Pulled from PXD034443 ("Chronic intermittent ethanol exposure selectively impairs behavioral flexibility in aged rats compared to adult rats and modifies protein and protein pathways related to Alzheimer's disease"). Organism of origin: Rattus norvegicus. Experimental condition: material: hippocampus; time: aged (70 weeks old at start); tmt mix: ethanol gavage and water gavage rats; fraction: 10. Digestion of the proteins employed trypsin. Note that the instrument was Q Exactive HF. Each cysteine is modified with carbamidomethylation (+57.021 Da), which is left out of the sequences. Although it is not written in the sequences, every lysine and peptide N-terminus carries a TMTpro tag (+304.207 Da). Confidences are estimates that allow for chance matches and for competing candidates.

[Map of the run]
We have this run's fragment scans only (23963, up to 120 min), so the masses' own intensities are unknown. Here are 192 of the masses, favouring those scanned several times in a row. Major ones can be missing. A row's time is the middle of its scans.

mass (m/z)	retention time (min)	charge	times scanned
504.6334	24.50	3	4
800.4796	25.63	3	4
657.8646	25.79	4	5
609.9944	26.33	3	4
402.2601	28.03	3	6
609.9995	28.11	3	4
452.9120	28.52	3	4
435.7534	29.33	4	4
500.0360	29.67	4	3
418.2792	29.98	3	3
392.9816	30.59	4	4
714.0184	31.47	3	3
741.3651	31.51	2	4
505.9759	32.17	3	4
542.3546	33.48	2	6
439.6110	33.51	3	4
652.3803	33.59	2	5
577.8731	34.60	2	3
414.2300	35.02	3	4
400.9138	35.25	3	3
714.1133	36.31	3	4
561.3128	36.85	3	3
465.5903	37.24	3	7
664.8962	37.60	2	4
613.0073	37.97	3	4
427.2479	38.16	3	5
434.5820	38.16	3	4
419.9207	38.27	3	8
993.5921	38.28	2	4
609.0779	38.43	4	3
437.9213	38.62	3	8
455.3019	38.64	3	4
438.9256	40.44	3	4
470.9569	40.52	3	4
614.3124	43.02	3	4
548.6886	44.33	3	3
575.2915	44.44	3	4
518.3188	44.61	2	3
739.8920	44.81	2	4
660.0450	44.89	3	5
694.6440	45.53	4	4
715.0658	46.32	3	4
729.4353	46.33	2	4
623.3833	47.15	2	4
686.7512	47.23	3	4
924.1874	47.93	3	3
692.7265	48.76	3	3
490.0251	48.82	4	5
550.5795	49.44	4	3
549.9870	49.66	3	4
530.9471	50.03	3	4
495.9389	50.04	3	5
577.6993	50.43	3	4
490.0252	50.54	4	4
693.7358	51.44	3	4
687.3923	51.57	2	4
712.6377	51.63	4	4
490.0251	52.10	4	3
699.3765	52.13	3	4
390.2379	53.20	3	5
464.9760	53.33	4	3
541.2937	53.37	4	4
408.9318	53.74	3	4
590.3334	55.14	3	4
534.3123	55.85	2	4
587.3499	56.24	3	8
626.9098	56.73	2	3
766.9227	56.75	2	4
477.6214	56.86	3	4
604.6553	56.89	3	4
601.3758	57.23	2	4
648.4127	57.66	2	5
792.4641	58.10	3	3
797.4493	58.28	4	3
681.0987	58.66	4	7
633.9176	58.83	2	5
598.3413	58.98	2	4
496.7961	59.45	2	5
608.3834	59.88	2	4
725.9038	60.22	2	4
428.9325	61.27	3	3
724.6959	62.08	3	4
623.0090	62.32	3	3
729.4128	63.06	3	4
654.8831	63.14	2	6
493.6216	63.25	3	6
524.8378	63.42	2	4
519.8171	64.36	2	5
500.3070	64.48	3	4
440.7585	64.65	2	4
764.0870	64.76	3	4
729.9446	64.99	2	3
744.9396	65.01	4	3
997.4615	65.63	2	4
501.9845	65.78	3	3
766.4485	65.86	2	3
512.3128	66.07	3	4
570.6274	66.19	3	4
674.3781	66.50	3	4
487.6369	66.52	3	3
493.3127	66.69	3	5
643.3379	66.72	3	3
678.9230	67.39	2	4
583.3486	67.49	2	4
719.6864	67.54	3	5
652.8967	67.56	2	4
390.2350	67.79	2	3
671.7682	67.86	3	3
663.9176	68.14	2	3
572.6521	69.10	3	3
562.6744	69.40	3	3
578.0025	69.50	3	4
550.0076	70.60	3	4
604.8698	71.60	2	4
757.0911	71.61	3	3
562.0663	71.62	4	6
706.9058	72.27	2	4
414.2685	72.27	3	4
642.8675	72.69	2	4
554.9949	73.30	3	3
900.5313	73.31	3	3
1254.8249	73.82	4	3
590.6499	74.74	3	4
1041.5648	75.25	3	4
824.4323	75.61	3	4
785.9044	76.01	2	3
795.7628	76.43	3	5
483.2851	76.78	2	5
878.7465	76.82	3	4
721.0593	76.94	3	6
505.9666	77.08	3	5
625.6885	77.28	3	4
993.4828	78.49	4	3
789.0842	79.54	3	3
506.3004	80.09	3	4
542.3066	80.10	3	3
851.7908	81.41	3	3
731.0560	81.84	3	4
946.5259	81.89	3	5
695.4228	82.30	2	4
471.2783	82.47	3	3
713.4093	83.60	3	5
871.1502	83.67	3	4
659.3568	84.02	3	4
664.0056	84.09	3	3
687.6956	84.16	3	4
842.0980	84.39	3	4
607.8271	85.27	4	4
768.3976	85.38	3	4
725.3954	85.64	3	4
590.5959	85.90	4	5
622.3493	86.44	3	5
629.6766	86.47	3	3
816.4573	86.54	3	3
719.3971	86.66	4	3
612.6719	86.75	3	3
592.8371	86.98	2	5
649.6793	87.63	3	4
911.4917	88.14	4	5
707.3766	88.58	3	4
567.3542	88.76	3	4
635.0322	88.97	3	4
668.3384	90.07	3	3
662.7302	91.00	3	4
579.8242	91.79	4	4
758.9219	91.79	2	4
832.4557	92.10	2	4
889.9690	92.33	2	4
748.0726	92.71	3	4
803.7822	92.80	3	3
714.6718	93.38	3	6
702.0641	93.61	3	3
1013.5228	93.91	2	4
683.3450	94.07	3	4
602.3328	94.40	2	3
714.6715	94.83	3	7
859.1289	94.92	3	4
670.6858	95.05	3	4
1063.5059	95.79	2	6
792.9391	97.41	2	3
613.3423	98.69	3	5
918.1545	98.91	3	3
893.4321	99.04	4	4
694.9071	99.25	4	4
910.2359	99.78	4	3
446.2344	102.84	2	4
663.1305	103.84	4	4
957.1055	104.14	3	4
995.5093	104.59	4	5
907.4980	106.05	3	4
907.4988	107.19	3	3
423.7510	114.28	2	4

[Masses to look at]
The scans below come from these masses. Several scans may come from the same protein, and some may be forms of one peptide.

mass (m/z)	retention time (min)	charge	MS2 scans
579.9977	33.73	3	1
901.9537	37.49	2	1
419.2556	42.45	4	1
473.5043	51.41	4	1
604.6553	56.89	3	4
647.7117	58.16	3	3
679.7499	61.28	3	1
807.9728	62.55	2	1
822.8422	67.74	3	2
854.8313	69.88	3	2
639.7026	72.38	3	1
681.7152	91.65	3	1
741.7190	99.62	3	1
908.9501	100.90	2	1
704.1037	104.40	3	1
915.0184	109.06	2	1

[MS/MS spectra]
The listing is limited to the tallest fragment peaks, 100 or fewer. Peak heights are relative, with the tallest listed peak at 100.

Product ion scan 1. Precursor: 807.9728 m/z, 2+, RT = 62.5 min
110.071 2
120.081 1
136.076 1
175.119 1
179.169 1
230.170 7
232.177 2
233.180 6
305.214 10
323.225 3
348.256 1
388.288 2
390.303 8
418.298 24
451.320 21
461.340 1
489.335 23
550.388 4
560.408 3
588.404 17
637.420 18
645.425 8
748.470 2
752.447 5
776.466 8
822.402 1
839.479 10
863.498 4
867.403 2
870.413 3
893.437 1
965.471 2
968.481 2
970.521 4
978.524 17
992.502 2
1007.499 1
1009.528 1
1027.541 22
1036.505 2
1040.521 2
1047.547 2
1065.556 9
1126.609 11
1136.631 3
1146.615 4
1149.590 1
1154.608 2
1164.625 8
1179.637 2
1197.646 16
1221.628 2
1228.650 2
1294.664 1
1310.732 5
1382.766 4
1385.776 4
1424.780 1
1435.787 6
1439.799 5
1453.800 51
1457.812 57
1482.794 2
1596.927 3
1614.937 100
Call: LAVGMSDSVK - almost certain, 99%
Annotation:
y_1 451.320
y_2 550.388
y_3 637.420
y_4 752.447
y_5 839.479
y_6 970.521
y_7 1027.541
y_8 1126.609
y_9 1197.646
b_1 418.298
b_2 489.335
b_3 588.404
b_4 645.425
b_5 776.466
b_6 863.498
b_7 978.524
b_8 1065.556
b_9 1164.625
y_7-H2O 1009.528
y_9-H2O 1179.637
b_8-H2O 1047.547
b_9-H2O 1146.615
a_1 390.303
a_2 461.340
a_3 560.408
a_5 748.470
a_9 1136.631
precursor 1614.937
intact tag 305.214

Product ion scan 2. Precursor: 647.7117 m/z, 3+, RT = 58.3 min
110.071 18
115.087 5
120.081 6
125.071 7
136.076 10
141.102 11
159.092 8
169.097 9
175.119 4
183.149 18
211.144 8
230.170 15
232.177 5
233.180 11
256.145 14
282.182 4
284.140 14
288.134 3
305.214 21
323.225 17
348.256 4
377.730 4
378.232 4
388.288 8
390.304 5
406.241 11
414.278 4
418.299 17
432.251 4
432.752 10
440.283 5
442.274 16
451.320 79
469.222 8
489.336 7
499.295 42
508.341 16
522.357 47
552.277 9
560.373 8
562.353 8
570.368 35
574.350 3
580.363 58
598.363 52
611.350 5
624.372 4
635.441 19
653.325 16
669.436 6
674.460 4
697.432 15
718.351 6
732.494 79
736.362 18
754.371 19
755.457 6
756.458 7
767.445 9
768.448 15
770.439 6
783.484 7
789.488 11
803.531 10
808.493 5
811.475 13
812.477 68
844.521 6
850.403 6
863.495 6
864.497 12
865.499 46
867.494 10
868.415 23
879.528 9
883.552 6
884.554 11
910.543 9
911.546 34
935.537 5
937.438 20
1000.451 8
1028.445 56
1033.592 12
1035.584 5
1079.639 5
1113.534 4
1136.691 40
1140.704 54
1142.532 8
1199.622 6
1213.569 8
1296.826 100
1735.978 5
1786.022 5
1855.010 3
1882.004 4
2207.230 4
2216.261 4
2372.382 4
Call: HGVVGGVPAPWEK - almost certain, 99%
Annotation:
y_1 451.320
y_2 580.363
y_4 863.495
y_4²⁺ 432.251
b_1 442.274
b_2 499.295
b_3 598.363
b_4 697.432
b_5²⁺ 377.730
b_6 811.475
b_6²⁺ 406.241
b_7 910.543
y_2-H2O 562.353
a_1 414.278
a_3 570.368
a_4 669.436
a_6 783.484
imm(H) 110.071
imm(W) 159.092
intact tag 305.214

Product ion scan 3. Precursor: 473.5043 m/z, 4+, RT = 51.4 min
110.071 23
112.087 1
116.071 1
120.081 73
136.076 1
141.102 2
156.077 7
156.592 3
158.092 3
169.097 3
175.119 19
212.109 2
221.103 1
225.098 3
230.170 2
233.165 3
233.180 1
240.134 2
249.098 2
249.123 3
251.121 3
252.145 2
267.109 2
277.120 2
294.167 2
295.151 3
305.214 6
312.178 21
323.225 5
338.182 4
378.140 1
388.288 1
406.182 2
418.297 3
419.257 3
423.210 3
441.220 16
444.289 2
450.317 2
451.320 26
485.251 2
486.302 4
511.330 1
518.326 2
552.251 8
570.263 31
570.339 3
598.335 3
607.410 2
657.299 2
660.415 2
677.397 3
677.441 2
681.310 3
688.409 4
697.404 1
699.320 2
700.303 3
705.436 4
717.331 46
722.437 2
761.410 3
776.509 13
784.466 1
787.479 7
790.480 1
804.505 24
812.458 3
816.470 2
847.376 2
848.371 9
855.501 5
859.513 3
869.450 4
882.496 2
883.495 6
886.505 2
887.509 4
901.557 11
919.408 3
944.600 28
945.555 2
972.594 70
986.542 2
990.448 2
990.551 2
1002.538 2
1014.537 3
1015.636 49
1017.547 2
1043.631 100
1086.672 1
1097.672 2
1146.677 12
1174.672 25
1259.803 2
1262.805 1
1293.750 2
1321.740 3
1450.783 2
Call: RPFVPAAMFEEHR - almost certain, 99%
Annotation:
y_1 175.119
y_2 312.178
y_2²⁺ 156.592
y_3 441.220
y_4 570.263
y_5 717.331
y_6 848.371
y_7 919.408
y_8 990.448
b_3 705.436
b_4 804.505
b_5 901.557
b_6 972.594
b_7 1043.631
b_8 1174.672
b_9 1321.740
b_10 1450.783
y_1-NH3 158.092
y_2-H2O 294.167
y_2-NH3 295.151
y_3-H2O 423.210
y_3-H2O²⁺ 212.109
y_4-H2O 552.251
y_4-NH3²⁺ 277.120
y_5-H2O 699.320
y_5-NH3 700.303
b_3-NH3 688.409
b_4-NH3 787.479
a_3 677.441
a_4 776.509
a_6 944.600
a_7 1015.636
a_8 1146.677
a_9 1293.750
int(PA-CO) 141.102
int(PA) 169.097
int(PAA) 240.134
int(EH-H2O) 249.098
int(EH) 267.109
imm(H) 110.071
imm(R-NH3) 112.087
imm(F) 120.081
intact tag 305.214

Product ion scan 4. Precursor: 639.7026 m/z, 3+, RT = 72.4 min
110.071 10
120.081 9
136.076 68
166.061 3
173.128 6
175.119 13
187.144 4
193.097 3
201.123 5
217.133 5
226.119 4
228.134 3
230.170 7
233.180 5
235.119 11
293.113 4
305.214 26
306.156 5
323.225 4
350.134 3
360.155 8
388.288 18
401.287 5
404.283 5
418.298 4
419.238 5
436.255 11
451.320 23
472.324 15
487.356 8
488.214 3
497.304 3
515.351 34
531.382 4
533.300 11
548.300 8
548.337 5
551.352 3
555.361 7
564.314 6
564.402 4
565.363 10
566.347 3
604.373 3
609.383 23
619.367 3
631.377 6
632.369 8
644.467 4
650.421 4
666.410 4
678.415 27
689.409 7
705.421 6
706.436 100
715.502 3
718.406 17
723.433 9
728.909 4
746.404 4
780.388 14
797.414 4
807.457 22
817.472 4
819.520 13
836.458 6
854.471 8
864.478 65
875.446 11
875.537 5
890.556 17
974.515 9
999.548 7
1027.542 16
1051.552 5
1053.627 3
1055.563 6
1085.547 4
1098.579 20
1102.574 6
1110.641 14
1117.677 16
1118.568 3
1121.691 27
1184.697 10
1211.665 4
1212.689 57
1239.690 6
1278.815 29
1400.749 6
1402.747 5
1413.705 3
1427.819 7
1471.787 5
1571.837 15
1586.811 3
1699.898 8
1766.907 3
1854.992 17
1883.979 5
Call: PIYEGYALPHAILR - almost certain, 99%
Annotation:
y_1 175.119
y_3 401.287
y_4 472.324
y_5 609.383
y_6 706.436
y_7 819.520
y_8 890.556
y_9 1053.627
y_10 1110.641
y_11 1239.690
y_12 1402.747
b_2 515.351
b_3 678.415
b_4 807.457
b_5 864.478
b_6 1027.542
b_7 1098.579
b_8 1211.665
y_6-NH3 689.409
a_2 487.356
a_3 650.421
a_6 999.548
int(PH) 235.119
int(YE) 293.113
int(PHA) 306.156
int(YEG) 350.134
int(ALPH) 419.238
imm(H) 110.071
imm(Y) 136.076
intact tag 305.214

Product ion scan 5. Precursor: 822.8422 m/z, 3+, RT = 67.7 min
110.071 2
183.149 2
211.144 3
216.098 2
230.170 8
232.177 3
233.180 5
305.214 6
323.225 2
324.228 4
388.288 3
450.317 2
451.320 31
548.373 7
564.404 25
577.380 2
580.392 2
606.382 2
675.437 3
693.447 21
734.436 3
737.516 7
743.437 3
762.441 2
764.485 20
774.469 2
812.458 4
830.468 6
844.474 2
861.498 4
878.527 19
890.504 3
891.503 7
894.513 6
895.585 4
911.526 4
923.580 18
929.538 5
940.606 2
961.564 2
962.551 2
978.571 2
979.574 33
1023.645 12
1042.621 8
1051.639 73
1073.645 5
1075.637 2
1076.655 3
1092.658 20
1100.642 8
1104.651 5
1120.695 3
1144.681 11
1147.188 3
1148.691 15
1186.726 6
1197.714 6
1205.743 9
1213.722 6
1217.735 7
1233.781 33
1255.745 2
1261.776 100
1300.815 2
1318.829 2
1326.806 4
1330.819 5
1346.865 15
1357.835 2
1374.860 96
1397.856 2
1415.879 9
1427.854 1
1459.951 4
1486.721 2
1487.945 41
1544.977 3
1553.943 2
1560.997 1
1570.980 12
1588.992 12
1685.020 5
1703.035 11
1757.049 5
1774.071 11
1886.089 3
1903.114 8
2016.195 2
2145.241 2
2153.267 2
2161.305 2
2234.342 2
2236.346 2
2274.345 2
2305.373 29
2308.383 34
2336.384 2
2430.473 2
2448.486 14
Call: KGEQPLLLTNAELK - almost certain, 99%
Annotation:
y_1 451.320
y_2 564.404
y_3 693.447
y_4 764.485
y_5 878.527
y_6 979.574
y_7 1092.658
y_8 1205.743
y_9 1318.829
y_10 1415.879
b_1 737.516
b_3 923.580
b_4 1051.639
b_5 1148.691
b_6 1261.776
b_7 1374.860
b_8 1487.945
b_9 1588.992
b_10 1703.035
b_11 1774.071
b_12 1903.114
b_13 2016.195
y_3-H2O 675.437
y_5-NH3 861.498
y_6-H2O 961.564
y_6-NH3 962.551
y_7-NH3 1075.637
y_9-H2O 1300.815
y_10-H2O 1397.856
b_7-NH3 1357.835
b_9-H2O 1570.980
b_10-H2O 1685.020
b_11-NH3 1757.049
b_12-NH3 1886.089
a_3 895.585
a_4 1023.645
a_5 1120.695
a_6 1233.781
a_7 1346.865
a_8 1459.951
a_9 1560.997
int(PL-CO) 183.149
int(PL) 211.144
int(TN) 216.098
int(PLL) 324.228
intact tag 305.214

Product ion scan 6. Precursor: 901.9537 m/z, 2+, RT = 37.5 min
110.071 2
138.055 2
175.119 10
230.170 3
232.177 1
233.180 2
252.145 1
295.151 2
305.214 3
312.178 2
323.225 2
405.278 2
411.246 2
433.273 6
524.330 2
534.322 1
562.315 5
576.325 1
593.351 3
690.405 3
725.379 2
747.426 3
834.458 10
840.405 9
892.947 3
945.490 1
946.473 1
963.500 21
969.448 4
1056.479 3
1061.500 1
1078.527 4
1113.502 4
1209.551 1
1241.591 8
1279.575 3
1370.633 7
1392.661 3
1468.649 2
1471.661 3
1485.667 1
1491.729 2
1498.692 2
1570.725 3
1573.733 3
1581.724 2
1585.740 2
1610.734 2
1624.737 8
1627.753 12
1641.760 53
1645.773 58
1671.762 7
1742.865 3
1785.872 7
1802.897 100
Call: QEYDESGPS[Dehydrated]IVHR - highly likely, 90%
Annotation:
y_1 175.119
y_2 312.178
y_3 411.246
y_4 524.330
y_5 593.351
y_6 690.405
y_7 747.426
y_8 834.458
y_9 963.500
y_10 1078.527
y_11 1241.591
y_12 1370.633
b_1 433.273
b_2 562.315
b_3 725.379
b_4 840.405
b_5 969.448
b_6 1056.479
b_7 1113.502
b_9 1279.575
b_10 1392.661
b_11 1491.729
y_2-NH3 295.151
y_5-NH3 576.325
y_9-H2O 945.490
y_9-NH3 946.473
y_10-NH3 1061.500
a_1 405.278
a_2 534.322
precursor-H2O²⁺ 892.947
precursor 1802.897
imm(H) 110.071
intact tag 305.214

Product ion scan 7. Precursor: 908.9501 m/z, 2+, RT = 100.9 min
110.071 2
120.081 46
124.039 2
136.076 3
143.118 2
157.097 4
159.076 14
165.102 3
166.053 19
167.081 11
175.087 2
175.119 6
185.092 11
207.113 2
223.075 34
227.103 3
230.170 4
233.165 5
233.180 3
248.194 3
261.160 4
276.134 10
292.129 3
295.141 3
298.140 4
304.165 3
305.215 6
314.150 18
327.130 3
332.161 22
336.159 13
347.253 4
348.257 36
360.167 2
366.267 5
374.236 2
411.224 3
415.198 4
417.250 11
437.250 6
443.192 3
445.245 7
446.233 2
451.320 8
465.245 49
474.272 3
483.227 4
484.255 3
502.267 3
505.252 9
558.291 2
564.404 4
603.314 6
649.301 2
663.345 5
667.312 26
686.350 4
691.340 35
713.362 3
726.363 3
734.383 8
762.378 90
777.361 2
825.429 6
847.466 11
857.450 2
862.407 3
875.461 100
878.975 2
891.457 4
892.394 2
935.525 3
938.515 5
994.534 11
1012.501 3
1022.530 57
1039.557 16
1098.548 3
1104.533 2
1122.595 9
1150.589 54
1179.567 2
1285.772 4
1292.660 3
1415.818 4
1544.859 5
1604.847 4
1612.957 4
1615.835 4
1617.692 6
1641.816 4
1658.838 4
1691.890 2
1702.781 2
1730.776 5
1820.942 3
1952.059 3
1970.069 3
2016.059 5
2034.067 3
Call: CPEALFQPSFLGM[Oxidation] - almost certain, 99%
Annotation:
y_1 166.053
y_2 223.075
y_3 336.159
y_4 483.227
y_6 667.312
b_1 465.245
b_3 691.340
b_4 762.378
b_5 875.461
b_6 1022.530
b_7 1150.589
y_2-CH4SO 159.076
y_6-CH4SO 603.314
y_6-H2O 649.301
y_7-H2O 777.361
b_5-H2O 857.450
a_1 437.250
a_3 663.345
a_4 734.383
a_5 847.466
a_6 994.534
a_7 1122.595
int(PS-CO) 157.097
int(PS-H2O) 167.081
int(PS) 185.092
int(PE) 227.103
int(LF-CO) 233.165
int(LF) 261.160
int(FQ) 276.134
int(PEA) 298.140
int(PSF-H2O) 314.150
int(PSF) 332.161
int(PEAL) 411.224
int(PSFL) 445.245
int(PSFLG) 502.267
int(PEALF) 558.291
int(PEALFQ) 686.350
imm(F) 120.081
intact tag 305.215

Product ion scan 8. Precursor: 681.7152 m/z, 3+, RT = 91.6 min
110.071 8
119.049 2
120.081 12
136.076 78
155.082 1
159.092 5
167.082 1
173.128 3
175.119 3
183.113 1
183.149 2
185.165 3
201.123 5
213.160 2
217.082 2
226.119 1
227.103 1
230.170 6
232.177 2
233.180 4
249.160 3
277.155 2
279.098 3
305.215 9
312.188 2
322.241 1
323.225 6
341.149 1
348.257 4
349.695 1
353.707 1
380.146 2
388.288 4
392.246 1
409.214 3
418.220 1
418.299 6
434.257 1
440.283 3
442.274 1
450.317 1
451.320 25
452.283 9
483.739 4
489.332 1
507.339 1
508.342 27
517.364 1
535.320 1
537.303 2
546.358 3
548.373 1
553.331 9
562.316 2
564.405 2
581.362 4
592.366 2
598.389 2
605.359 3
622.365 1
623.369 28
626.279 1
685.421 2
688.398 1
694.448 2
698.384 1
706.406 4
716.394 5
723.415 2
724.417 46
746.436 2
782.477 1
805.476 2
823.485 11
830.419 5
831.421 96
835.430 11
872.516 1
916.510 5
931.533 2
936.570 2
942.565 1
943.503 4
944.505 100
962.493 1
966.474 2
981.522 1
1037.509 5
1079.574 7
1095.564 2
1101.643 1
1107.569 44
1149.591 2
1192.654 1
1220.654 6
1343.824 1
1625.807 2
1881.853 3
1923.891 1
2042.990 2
Call: FTYDLYLVTN[Deamidated]GK - almost certain, 99%
Annotation:
y_1 451.320
y_2 508.342
y_3 623.369
y_3²⁺ 312.188
y_4 724.417
y_5 823.485
y_6 936.570
b_1 452.283
b_2 553.331
b_3 716.394
b_4 831.421
b_5 944.505
b_6 1107.569
b_7 1220.654
y_3-H2O 605.359
y_4-H2O 706.406
y_4-H2O²⁺ 353.707
y_5-H2O 805.476
b_2-H2O 535.320
b_3-H2O 698.384
a_3 688.398
a_5 916.510
a_6 1079.574
a_7 1192.654
int(VT-CO) 173.128
int(VT-H2O) 183.113
int(LV-CO) 185.165
int(VT) 201.123
int(LV) 213.160
int(TN[Deamidated]) 217.082
int(LY-CO) 249.160
int(LY) 277.155
int(YD) 279.098
int(TYD) 380.146
imm(F) 120.081
imm(Y) 136.076
intact tag 305.215

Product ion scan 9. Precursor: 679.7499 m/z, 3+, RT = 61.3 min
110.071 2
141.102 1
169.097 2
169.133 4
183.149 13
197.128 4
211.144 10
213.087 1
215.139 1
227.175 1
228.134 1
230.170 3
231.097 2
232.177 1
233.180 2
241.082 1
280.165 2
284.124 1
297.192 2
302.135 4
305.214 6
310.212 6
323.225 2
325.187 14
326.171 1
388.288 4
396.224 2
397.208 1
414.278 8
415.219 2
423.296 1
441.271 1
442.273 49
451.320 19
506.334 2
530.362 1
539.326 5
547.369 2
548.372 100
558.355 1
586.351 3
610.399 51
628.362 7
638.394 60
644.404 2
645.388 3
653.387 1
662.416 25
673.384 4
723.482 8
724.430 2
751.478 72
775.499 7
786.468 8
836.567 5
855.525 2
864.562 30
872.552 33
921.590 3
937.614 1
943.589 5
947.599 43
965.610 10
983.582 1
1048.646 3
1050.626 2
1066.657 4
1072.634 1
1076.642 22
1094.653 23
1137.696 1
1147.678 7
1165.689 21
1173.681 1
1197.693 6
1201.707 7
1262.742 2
Call: HPVLLTEAPLNPK - almost certain, 99%
Annotation:
y_1 451.320
y_2 548.372
y_3 662.416
y_4 775.499
y_5 872.552
y_6 943.589
y_7 1072.634
y_8 1173.681
b_1 442.273
b_2 539.326
b_3 638.394
b_4 751.478
b_5 864.562
b_6 965.610
b_7 1094.653
b_8 1165.689
b_9 1262.742
y_2-H2O 530.362
y_3-H2O 644.404
y_3-NH3 645.388
y_5-NH3 855.525
b_6-H2O 947.599
b_7-H2O 1076.642
b_8-H2O 1147.678
a_1 414.278
a_3 610.399
a_4 723.482
a_5 836.567
a_6 937.614
a_7 1066.657
a_8 1137.696
int(AP-CO) 141.102
int(AP) 169.097
int(PV-CO) 169.133
int(PL-CO) 183.149
int(PV) 197.128
int(PL) 211.144
int(TE-H2O) 213.087
int(LT) 215.139
int(LL) 227.175
int(LN) 228.134
int(TE) 231.097
int(TEA-H2O) 284.124
int(TEA) 302.135
int(PVL) 310.212
int(PLN) 325.187
int(APLN) 396.224
int(LTEA) 415.219
int(PVLL) 423.296
int(PVLLTE) 653.387
imm(H) 110.071
intact tag 305.214

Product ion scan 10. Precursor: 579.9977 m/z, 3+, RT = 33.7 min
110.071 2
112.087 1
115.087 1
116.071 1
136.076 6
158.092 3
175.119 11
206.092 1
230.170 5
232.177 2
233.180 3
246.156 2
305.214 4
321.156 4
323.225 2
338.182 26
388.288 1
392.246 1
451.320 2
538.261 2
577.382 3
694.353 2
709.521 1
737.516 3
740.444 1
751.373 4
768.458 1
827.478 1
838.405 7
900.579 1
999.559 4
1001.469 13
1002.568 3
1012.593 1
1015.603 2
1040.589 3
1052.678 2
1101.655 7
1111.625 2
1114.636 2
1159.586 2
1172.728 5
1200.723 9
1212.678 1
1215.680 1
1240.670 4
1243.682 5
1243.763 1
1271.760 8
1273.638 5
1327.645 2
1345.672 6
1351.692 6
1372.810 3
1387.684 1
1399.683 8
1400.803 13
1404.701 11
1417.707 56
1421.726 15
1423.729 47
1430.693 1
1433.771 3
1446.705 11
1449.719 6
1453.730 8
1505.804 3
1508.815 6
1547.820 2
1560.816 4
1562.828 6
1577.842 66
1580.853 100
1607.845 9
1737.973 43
Call: KYSGGVAEYR - almost certain, 99%
Annotation:
y_1 175.119
y_2 338.182
y_4 538.261
y_6 694.353
y_7 751.373
y_8 838.405
y_9 1001.469
b_1 737.516
b_2 900.579
b_5 1101.655
b_6 1200.723
b_7 1271.760
b_8 1400.803
y_1-NH3 158.092
y_2-NH3 321.156
a_1 709.521
a_6 1172.728
a_7 1243.763
a_8 1372.810
precursor 1737.973
imm(R-NH3) 112.087
imm(Y) 136.076
intact tag 305.214

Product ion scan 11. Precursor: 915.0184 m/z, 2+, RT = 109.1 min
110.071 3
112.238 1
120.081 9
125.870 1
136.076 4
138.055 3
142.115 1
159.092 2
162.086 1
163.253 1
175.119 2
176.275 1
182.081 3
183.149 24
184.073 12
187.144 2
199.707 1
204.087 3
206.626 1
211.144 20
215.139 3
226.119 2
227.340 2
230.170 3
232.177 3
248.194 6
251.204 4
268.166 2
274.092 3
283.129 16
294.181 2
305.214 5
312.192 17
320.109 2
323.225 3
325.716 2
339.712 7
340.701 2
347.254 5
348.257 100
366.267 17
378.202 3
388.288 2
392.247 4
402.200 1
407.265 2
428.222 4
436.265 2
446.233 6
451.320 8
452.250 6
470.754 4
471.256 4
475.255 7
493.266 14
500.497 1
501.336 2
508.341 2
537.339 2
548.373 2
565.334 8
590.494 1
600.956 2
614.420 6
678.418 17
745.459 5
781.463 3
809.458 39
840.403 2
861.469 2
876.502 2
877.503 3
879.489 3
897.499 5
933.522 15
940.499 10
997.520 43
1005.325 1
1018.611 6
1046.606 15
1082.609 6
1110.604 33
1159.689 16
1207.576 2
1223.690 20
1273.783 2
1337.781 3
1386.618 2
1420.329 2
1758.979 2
Call: M[Oxidation]LLMMGLLLPLTY - almost certain, 99%
Annotation:
y_1 182.081
y_2 283.129
y_4 493.266
b_1 452.250
b_2 565.334
b_3 678.418
b_4 809.458
b_5 940.499
b_6 997.520
b_7 1110.604
b_8 1223.690
y_3-H2O 378.202
y_4-H2O 475.255
b_2-CH4SO 501.336
b_3-CH4SO 614.420
b_4-CH4SO 745.459
b_5-CH4SO 876.502
b_6-CH4SO 933.522
b_7-CH4SO 1046.606
b_8-CH4SO 1159.689
a_2 537.339
a_4 781.463
a_7 1082.609
int(PLT-H2O) 294.181
int(PLT) 312.192
int(MMG) 320.109
imm(Y) 136.076
intact tag 305.214

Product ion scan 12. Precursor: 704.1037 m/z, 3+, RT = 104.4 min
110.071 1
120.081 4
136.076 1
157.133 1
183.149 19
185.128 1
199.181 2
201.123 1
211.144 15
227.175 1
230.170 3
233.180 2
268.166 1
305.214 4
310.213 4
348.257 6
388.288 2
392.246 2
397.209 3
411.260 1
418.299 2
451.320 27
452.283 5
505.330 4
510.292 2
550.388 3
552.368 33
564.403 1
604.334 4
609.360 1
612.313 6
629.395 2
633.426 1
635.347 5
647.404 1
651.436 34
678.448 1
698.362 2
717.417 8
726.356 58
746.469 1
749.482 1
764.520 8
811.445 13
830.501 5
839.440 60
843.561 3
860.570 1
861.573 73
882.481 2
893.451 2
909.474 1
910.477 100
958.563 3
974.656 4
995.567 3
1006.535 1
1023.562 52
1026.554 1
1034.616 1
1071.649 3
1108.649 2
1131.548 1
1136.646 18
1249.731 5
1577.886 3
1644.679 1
Call: FCNLALLLPIVTK - almost certain, 99%
Annotation:
y_1 451.320
y_2 552.368
y_3 651.436
y_4 764.520
y_5 861.573
y_6 974.656
b_1 452.283
b_2 612.313
b_3 726.356
b_4 839.440
b_5 910.477
b_6 1023.562
b_7 1136.646
b_8 1249.731
y_3-H2O 633.426
y_5-H2O 843.561
b_5-NH3 893.451
b_6-NH3 1006.535
a_3 698.362
a_4 811.445
a_5 882.481
a_6 995.567
a_7 1108.649
int(LA-CO) 157.133
int(LP-CO) 183.149
int(LA) 185.128
int(LL-CO) 199.181
int(VT) 201.123
int(LP) 211.144
int(LL) 227.175
int(PIV) 310.213
int(PIVT) 411.260
imm(F) 120.081
intact tag 305.214

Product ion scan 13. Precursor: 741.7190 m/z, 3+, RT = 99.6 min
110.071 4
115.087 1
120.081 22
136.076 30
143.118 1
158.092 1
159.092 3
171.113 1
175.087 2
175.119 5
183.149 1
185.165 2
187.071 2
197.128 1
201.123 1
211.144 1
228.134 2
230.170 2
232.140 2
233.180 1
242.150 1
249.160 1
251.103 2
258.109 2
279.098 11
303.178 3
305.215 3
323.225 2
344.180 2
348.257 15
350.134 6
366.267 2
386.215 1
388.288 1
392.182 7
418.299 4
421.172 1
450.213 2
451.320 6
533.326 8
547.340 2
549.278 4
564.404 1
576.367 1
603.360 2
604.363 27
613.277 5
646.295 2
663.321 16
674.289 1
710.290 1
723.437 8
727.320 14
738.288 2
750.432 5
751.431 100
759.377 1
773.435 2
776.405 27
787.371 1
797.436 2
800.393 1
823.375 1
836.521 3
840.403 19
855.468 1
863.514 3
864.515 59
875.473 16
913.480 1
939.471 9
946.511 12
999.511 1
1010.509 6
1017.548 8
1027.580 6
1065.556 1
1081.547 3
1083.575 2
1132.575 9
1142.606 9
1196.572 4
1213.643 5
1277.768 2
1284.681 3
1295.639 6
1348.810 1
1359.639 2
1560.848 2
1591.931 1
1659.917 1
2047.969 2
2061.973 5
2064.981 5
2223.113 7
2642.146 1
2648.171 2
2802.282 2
Call: LDAFIYDAAVLNYM[Oxidation]AGR - almost certain, 99%
Annotation:
y_1 175.119
y_2 232.140
y_3 303.178
y_4 450.213
y_5 613.277
y_6 727.320
y_7 840.403
y_8 939.471
y_9 1010.509
y_10 1081.547
y_11 1196.572
y_12 1359.639
b_1 418.299
b_2 533.326
b_3 604.363
b_4 751.431
b_5 864.515
b_6 1027.580
b_7 1142.606
b_8 1213.643
b_9 1284.681
y_1-NH3 158.092
y_4-CH4SO 386.215
y_5-CH4SO 549.278
y_6-CH4SO 663.321
y_6-NH3 710.290
y_7-CH4SO 776.405
y_7-NH3 823.375
y_8-CH4SO 875.473
y_9-CH4SO 946.511
y_10-CH4SO 1017.548
y_11-CH4SO 1132.575
y_12-CH4SO 1295.639
a_3 576.367
a_4 723.437
a_5 836.521
int(AV-CO) 143.118
int(AV) 171.113
int(DA) 187.071
int(LN) 228.134
int(AAV) 242.150
int(YD-CO) 251.103
int(DAA) 258.109
int(YD) 279.098
int(YDA) 350.134
int(IYD) 392.182
int(YDAA) 421.172
imm(F) 120.081
imm(Y) 136.076
intact tag 305.215

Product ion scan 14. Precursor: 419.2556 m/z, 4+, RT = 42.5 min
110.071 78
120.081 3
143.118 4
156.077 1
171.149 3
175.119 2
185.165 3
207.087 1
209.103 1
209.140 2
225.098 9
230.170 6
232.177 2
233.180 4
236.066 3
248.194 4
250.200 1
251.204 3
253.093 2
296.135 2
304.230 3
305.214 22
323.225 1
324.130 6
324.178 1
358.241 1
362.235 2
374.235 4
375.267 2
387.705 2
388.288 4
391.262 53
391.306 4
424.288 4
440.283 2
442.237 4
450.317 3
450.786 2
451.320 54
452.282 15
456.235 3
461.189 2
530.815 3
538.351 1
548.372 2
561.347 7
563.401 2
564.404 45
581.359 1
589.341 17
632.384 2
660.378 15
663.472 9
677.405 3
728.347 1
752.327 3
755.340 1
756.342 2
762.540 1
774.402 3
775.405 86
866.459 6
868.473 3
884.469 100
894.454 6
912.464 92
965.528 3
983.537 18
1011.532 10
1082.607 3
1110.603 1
Call: FHADHVVLK - almost certain, 99%
Annotation:
y_1 451.320
y_2 564.404
y_3 663.472
y_4 762.540
b_1 452.282
b_2 589.341
b_3 660.378
b_4 775.405
b_5 912.464
b_6 1011.532
b_7 1110.603
b_5-H2O 894.454
a_1 424.288
a_2 561.347
a_3 632.384
a_5 884.469
a_6 983.537
a_7 1082.607
int(HA) 209.103
int(DH-CO) 225.098
int(DH) 253.093
int(HAD) 324.130
int(HADH) 461.189
imm(H) 110.071
imm(F) 120.081
intact tag 305.214

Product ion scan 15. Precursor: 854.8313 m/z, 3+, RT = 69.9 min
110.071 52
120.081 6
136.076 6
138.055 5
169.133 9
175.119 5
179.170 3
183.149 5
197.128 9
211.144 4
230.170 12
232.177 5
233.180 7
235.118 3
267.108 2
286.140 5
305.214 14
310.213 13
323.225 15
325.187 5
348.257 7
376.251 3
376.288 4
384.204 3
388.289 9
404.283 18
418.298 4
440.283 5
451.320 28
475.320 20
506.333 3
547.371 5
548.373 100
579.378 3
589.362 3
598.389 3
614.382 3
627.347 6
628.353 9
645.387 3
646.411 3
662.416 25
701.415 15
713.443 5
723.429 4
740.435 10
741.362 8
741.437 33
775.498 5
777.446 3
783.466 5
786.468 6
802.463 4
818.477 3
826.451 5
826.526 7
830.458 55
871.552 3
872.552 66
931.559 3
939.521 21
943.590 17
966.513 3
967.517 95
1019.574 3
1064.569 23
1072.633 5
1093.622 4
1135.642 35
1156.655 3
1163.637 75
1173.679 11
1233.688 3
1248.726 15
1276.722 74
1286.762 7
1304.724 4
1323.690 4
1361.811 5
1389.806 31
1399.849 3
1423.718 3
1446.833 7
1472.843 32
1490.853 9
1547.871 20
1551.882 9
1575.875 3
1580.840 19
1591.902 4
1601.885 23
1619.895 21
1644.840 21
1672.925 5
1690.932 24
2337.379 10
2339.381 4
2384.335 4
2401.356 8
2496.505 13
Relative to scan 9, this peptide measures about 525.24 Da heavier. Shared peaks include that scan's y_1, y_2, y_3, y_4, y_5, y_6, y_7 and y_8. Shifted by that mass: that scan's b_1 to 967.517 (b_6 here), b_2 to 1064.569 (b_7 here), b_3 to 1163.637 (b_8 here), b_4 to 1276.722 (b_9 here), b_5 to 1389.806 (b_10 here).
Call: VAPEEHPVLLTEAPLNPK - almost certain, 99%
Annotation:
y_1 451.320
y_2 548.373
y_3 662.416
y_4 775.498
y_5 872.552
y_6 943.590
y_7 1072.633
y_8 1173.679
y_9 1286.762
y_10 1399.849
b_1 404.283
b_2 475.320
b_4 701.415
b_5 830.458
b_6 967.517
b_7 1064.569
b_8 1163.637
b_9 1276.722
b_10 1389.806
b_11 1490.853
b_12 1619.895
b_13 1690.932
y_3-NH3 645.387
y_8-NH3 1156.655
b_11-H2O 1472.843
b_12-H2O 1601.885
b_13-H2O 1672.925
a_1 376.288
a_5 802.463
a_6 939.521
a_8 1135.642
a_9 1248.726
a_10 1361.811
a_12 1591.902
int(PV-CO) 169.133
int(PL-CO) 183.149
int(PV) 197.128
int(PL) 211.144
int(HP) 235.118
int(EH) 267.108
int(PVL) 310.213
int(PLN) 325.187
imm(H) 110.071
intact tag 305.214
Probably mixed in: VANVELYYK [z=2] - b_3 589.362, y_2 614.382, y_3 777.446, y_5 1019.574, b_7 1093.622

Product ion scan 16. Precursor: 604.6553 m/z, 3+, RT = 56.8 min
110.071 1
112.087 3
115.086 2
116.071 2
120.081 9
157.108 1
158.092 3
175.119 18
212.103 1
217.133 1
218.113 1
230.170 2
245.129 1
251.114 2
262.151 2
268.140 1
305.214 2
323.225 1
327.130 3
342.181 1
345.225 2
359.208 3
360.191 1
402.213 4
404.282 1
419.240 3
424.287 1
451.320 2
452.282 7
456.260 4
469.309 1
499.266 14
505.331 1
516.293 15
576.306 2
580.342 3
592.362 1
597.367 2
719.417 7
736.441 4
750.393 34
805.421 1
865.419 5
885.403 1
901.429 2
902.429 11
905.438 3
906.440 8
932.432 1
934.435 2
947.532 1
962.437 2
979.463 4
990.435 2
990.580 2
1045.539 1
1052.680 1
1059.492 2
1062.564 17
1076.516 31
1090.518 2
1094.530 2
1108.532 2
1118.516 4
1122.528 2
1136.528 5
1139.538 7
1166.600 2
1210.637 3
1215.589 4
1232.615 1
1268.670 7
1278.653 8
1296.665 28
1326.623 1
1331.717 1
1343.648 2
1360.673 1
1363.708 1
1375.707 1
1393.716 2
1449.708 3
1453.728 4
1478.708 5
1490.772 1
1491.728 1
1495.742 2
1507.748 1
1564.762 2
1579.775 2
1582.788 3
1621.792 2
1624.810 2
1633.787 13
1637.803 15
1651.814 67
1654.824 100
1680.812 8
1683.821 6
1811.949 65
Call: FQRPNDFSPPFR - almost certain, 99%
Annotation:
y_1 175.119
y_3 419.240
y_4 516.293
y_6 750.393
y_7 865.419
y_8 979.463
y_9 1076.516
y_10 1232.615
y_11 1360.673
b_1 452.282
b_2 580.342
b_3 736.441
b_5 947.532
b_6 1062.564
b_8 1296.665
b_9 1393.716
b_10 1490.772
y_1-H2O 157.108
y_1-NH3 158.092
y_3-NH3 402.213
y_4-NH3 499.266
y_8-NH3 962.437
y_9-NH3 1059.492
y_10-NH3 1215.589
y_11-NH3 1343.648
b_3-NH3 719.417
b_6-NH3 1045.539
b_8-H2O 1278.653
b_9-H2O 1375.707
a_1 424.287
a_8 1268.670
precursor 1811.949
int(PND) 327.130
int(PPF) 342.181
imm(R-NH3) 112.087
imm(F) 120.081
intact tag 305.214

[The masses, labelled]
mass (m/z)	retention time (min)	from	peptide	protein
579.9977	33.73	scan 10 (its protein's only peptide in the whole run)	KYSGGVAEYR	Gmpr2 (rests on one peptide)
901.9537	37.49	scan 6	QEYDESGPS[Dehydrated]IVHR	Actg1 (or a close relative)
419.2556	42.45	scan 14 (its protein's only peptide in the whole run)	FHADHVVLK	Ctnnal1 (rests on one peptide)
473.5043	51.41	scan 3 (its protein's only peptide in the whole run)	RPFVPAAMFEEHR	Wdr24 (rests on one peptide)
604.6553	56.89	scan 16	FQRPNDFSPPFR	Grin2b
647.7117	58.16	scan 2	HGVVGGVPAPWEK	Grin2b
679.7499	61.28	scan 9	HPVLLTEAPLNPK	Actg1 (or a close relative)
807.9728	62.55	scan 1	LAVGMSDSVK	Slc22a23
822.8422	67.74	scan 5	KGEQPLLLTNAELK	Slc22a23
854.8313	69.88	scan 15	VAPEEHPVLLTEAPLNPK	Actg1 (or a close relative)
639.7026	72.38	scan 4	PIYEGYALPHAILR	Actg1 (or a close relative)
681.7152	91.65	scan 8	FTYDLYLVTN[Deamidated]GK	Grin2b (or a close relative)
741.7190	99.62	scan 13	LDAFIYDAAVLNYM[Oxidation]AGR	Grin2b
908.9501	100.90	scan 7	CPEALFQPSFLGM[Oxidation]	Actg1 (or a close relative)
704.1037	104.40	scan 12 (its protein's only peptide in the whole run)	FCNLALLLPIVTK	Rmdn2 (rests on one peptide)
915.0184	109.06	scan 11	M[Oxidation]LLMMGLLLPLTY	Cyc1

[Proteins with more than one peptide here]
- Scans 1 and 5: 2 peptides of Solute carrier family 22 member 23 (Slc22a23, Q9QZG1). These scans cover residues 527-536 and 649-662 of its 689 residues.
- Scans 2, 8, 13 and 16: 4 peptides of Glutamate receptor ionotropic, NMDA 2B (Grin2b, Q00960). These scans cover residues 474-485, 671-682, 726-742 and 1187-1199 of its 1482 residues. 1 of the peptides could also come from a close relative.
- Scans 4, 6, 7, 9 and 15: 5 peptides of Actin, cytoplasmic 2 (Actg1, P63259). These scans cover residues 96-113, 164-177, 257-269 and 360-372 of its 375 residues. Each could also come from a close relative.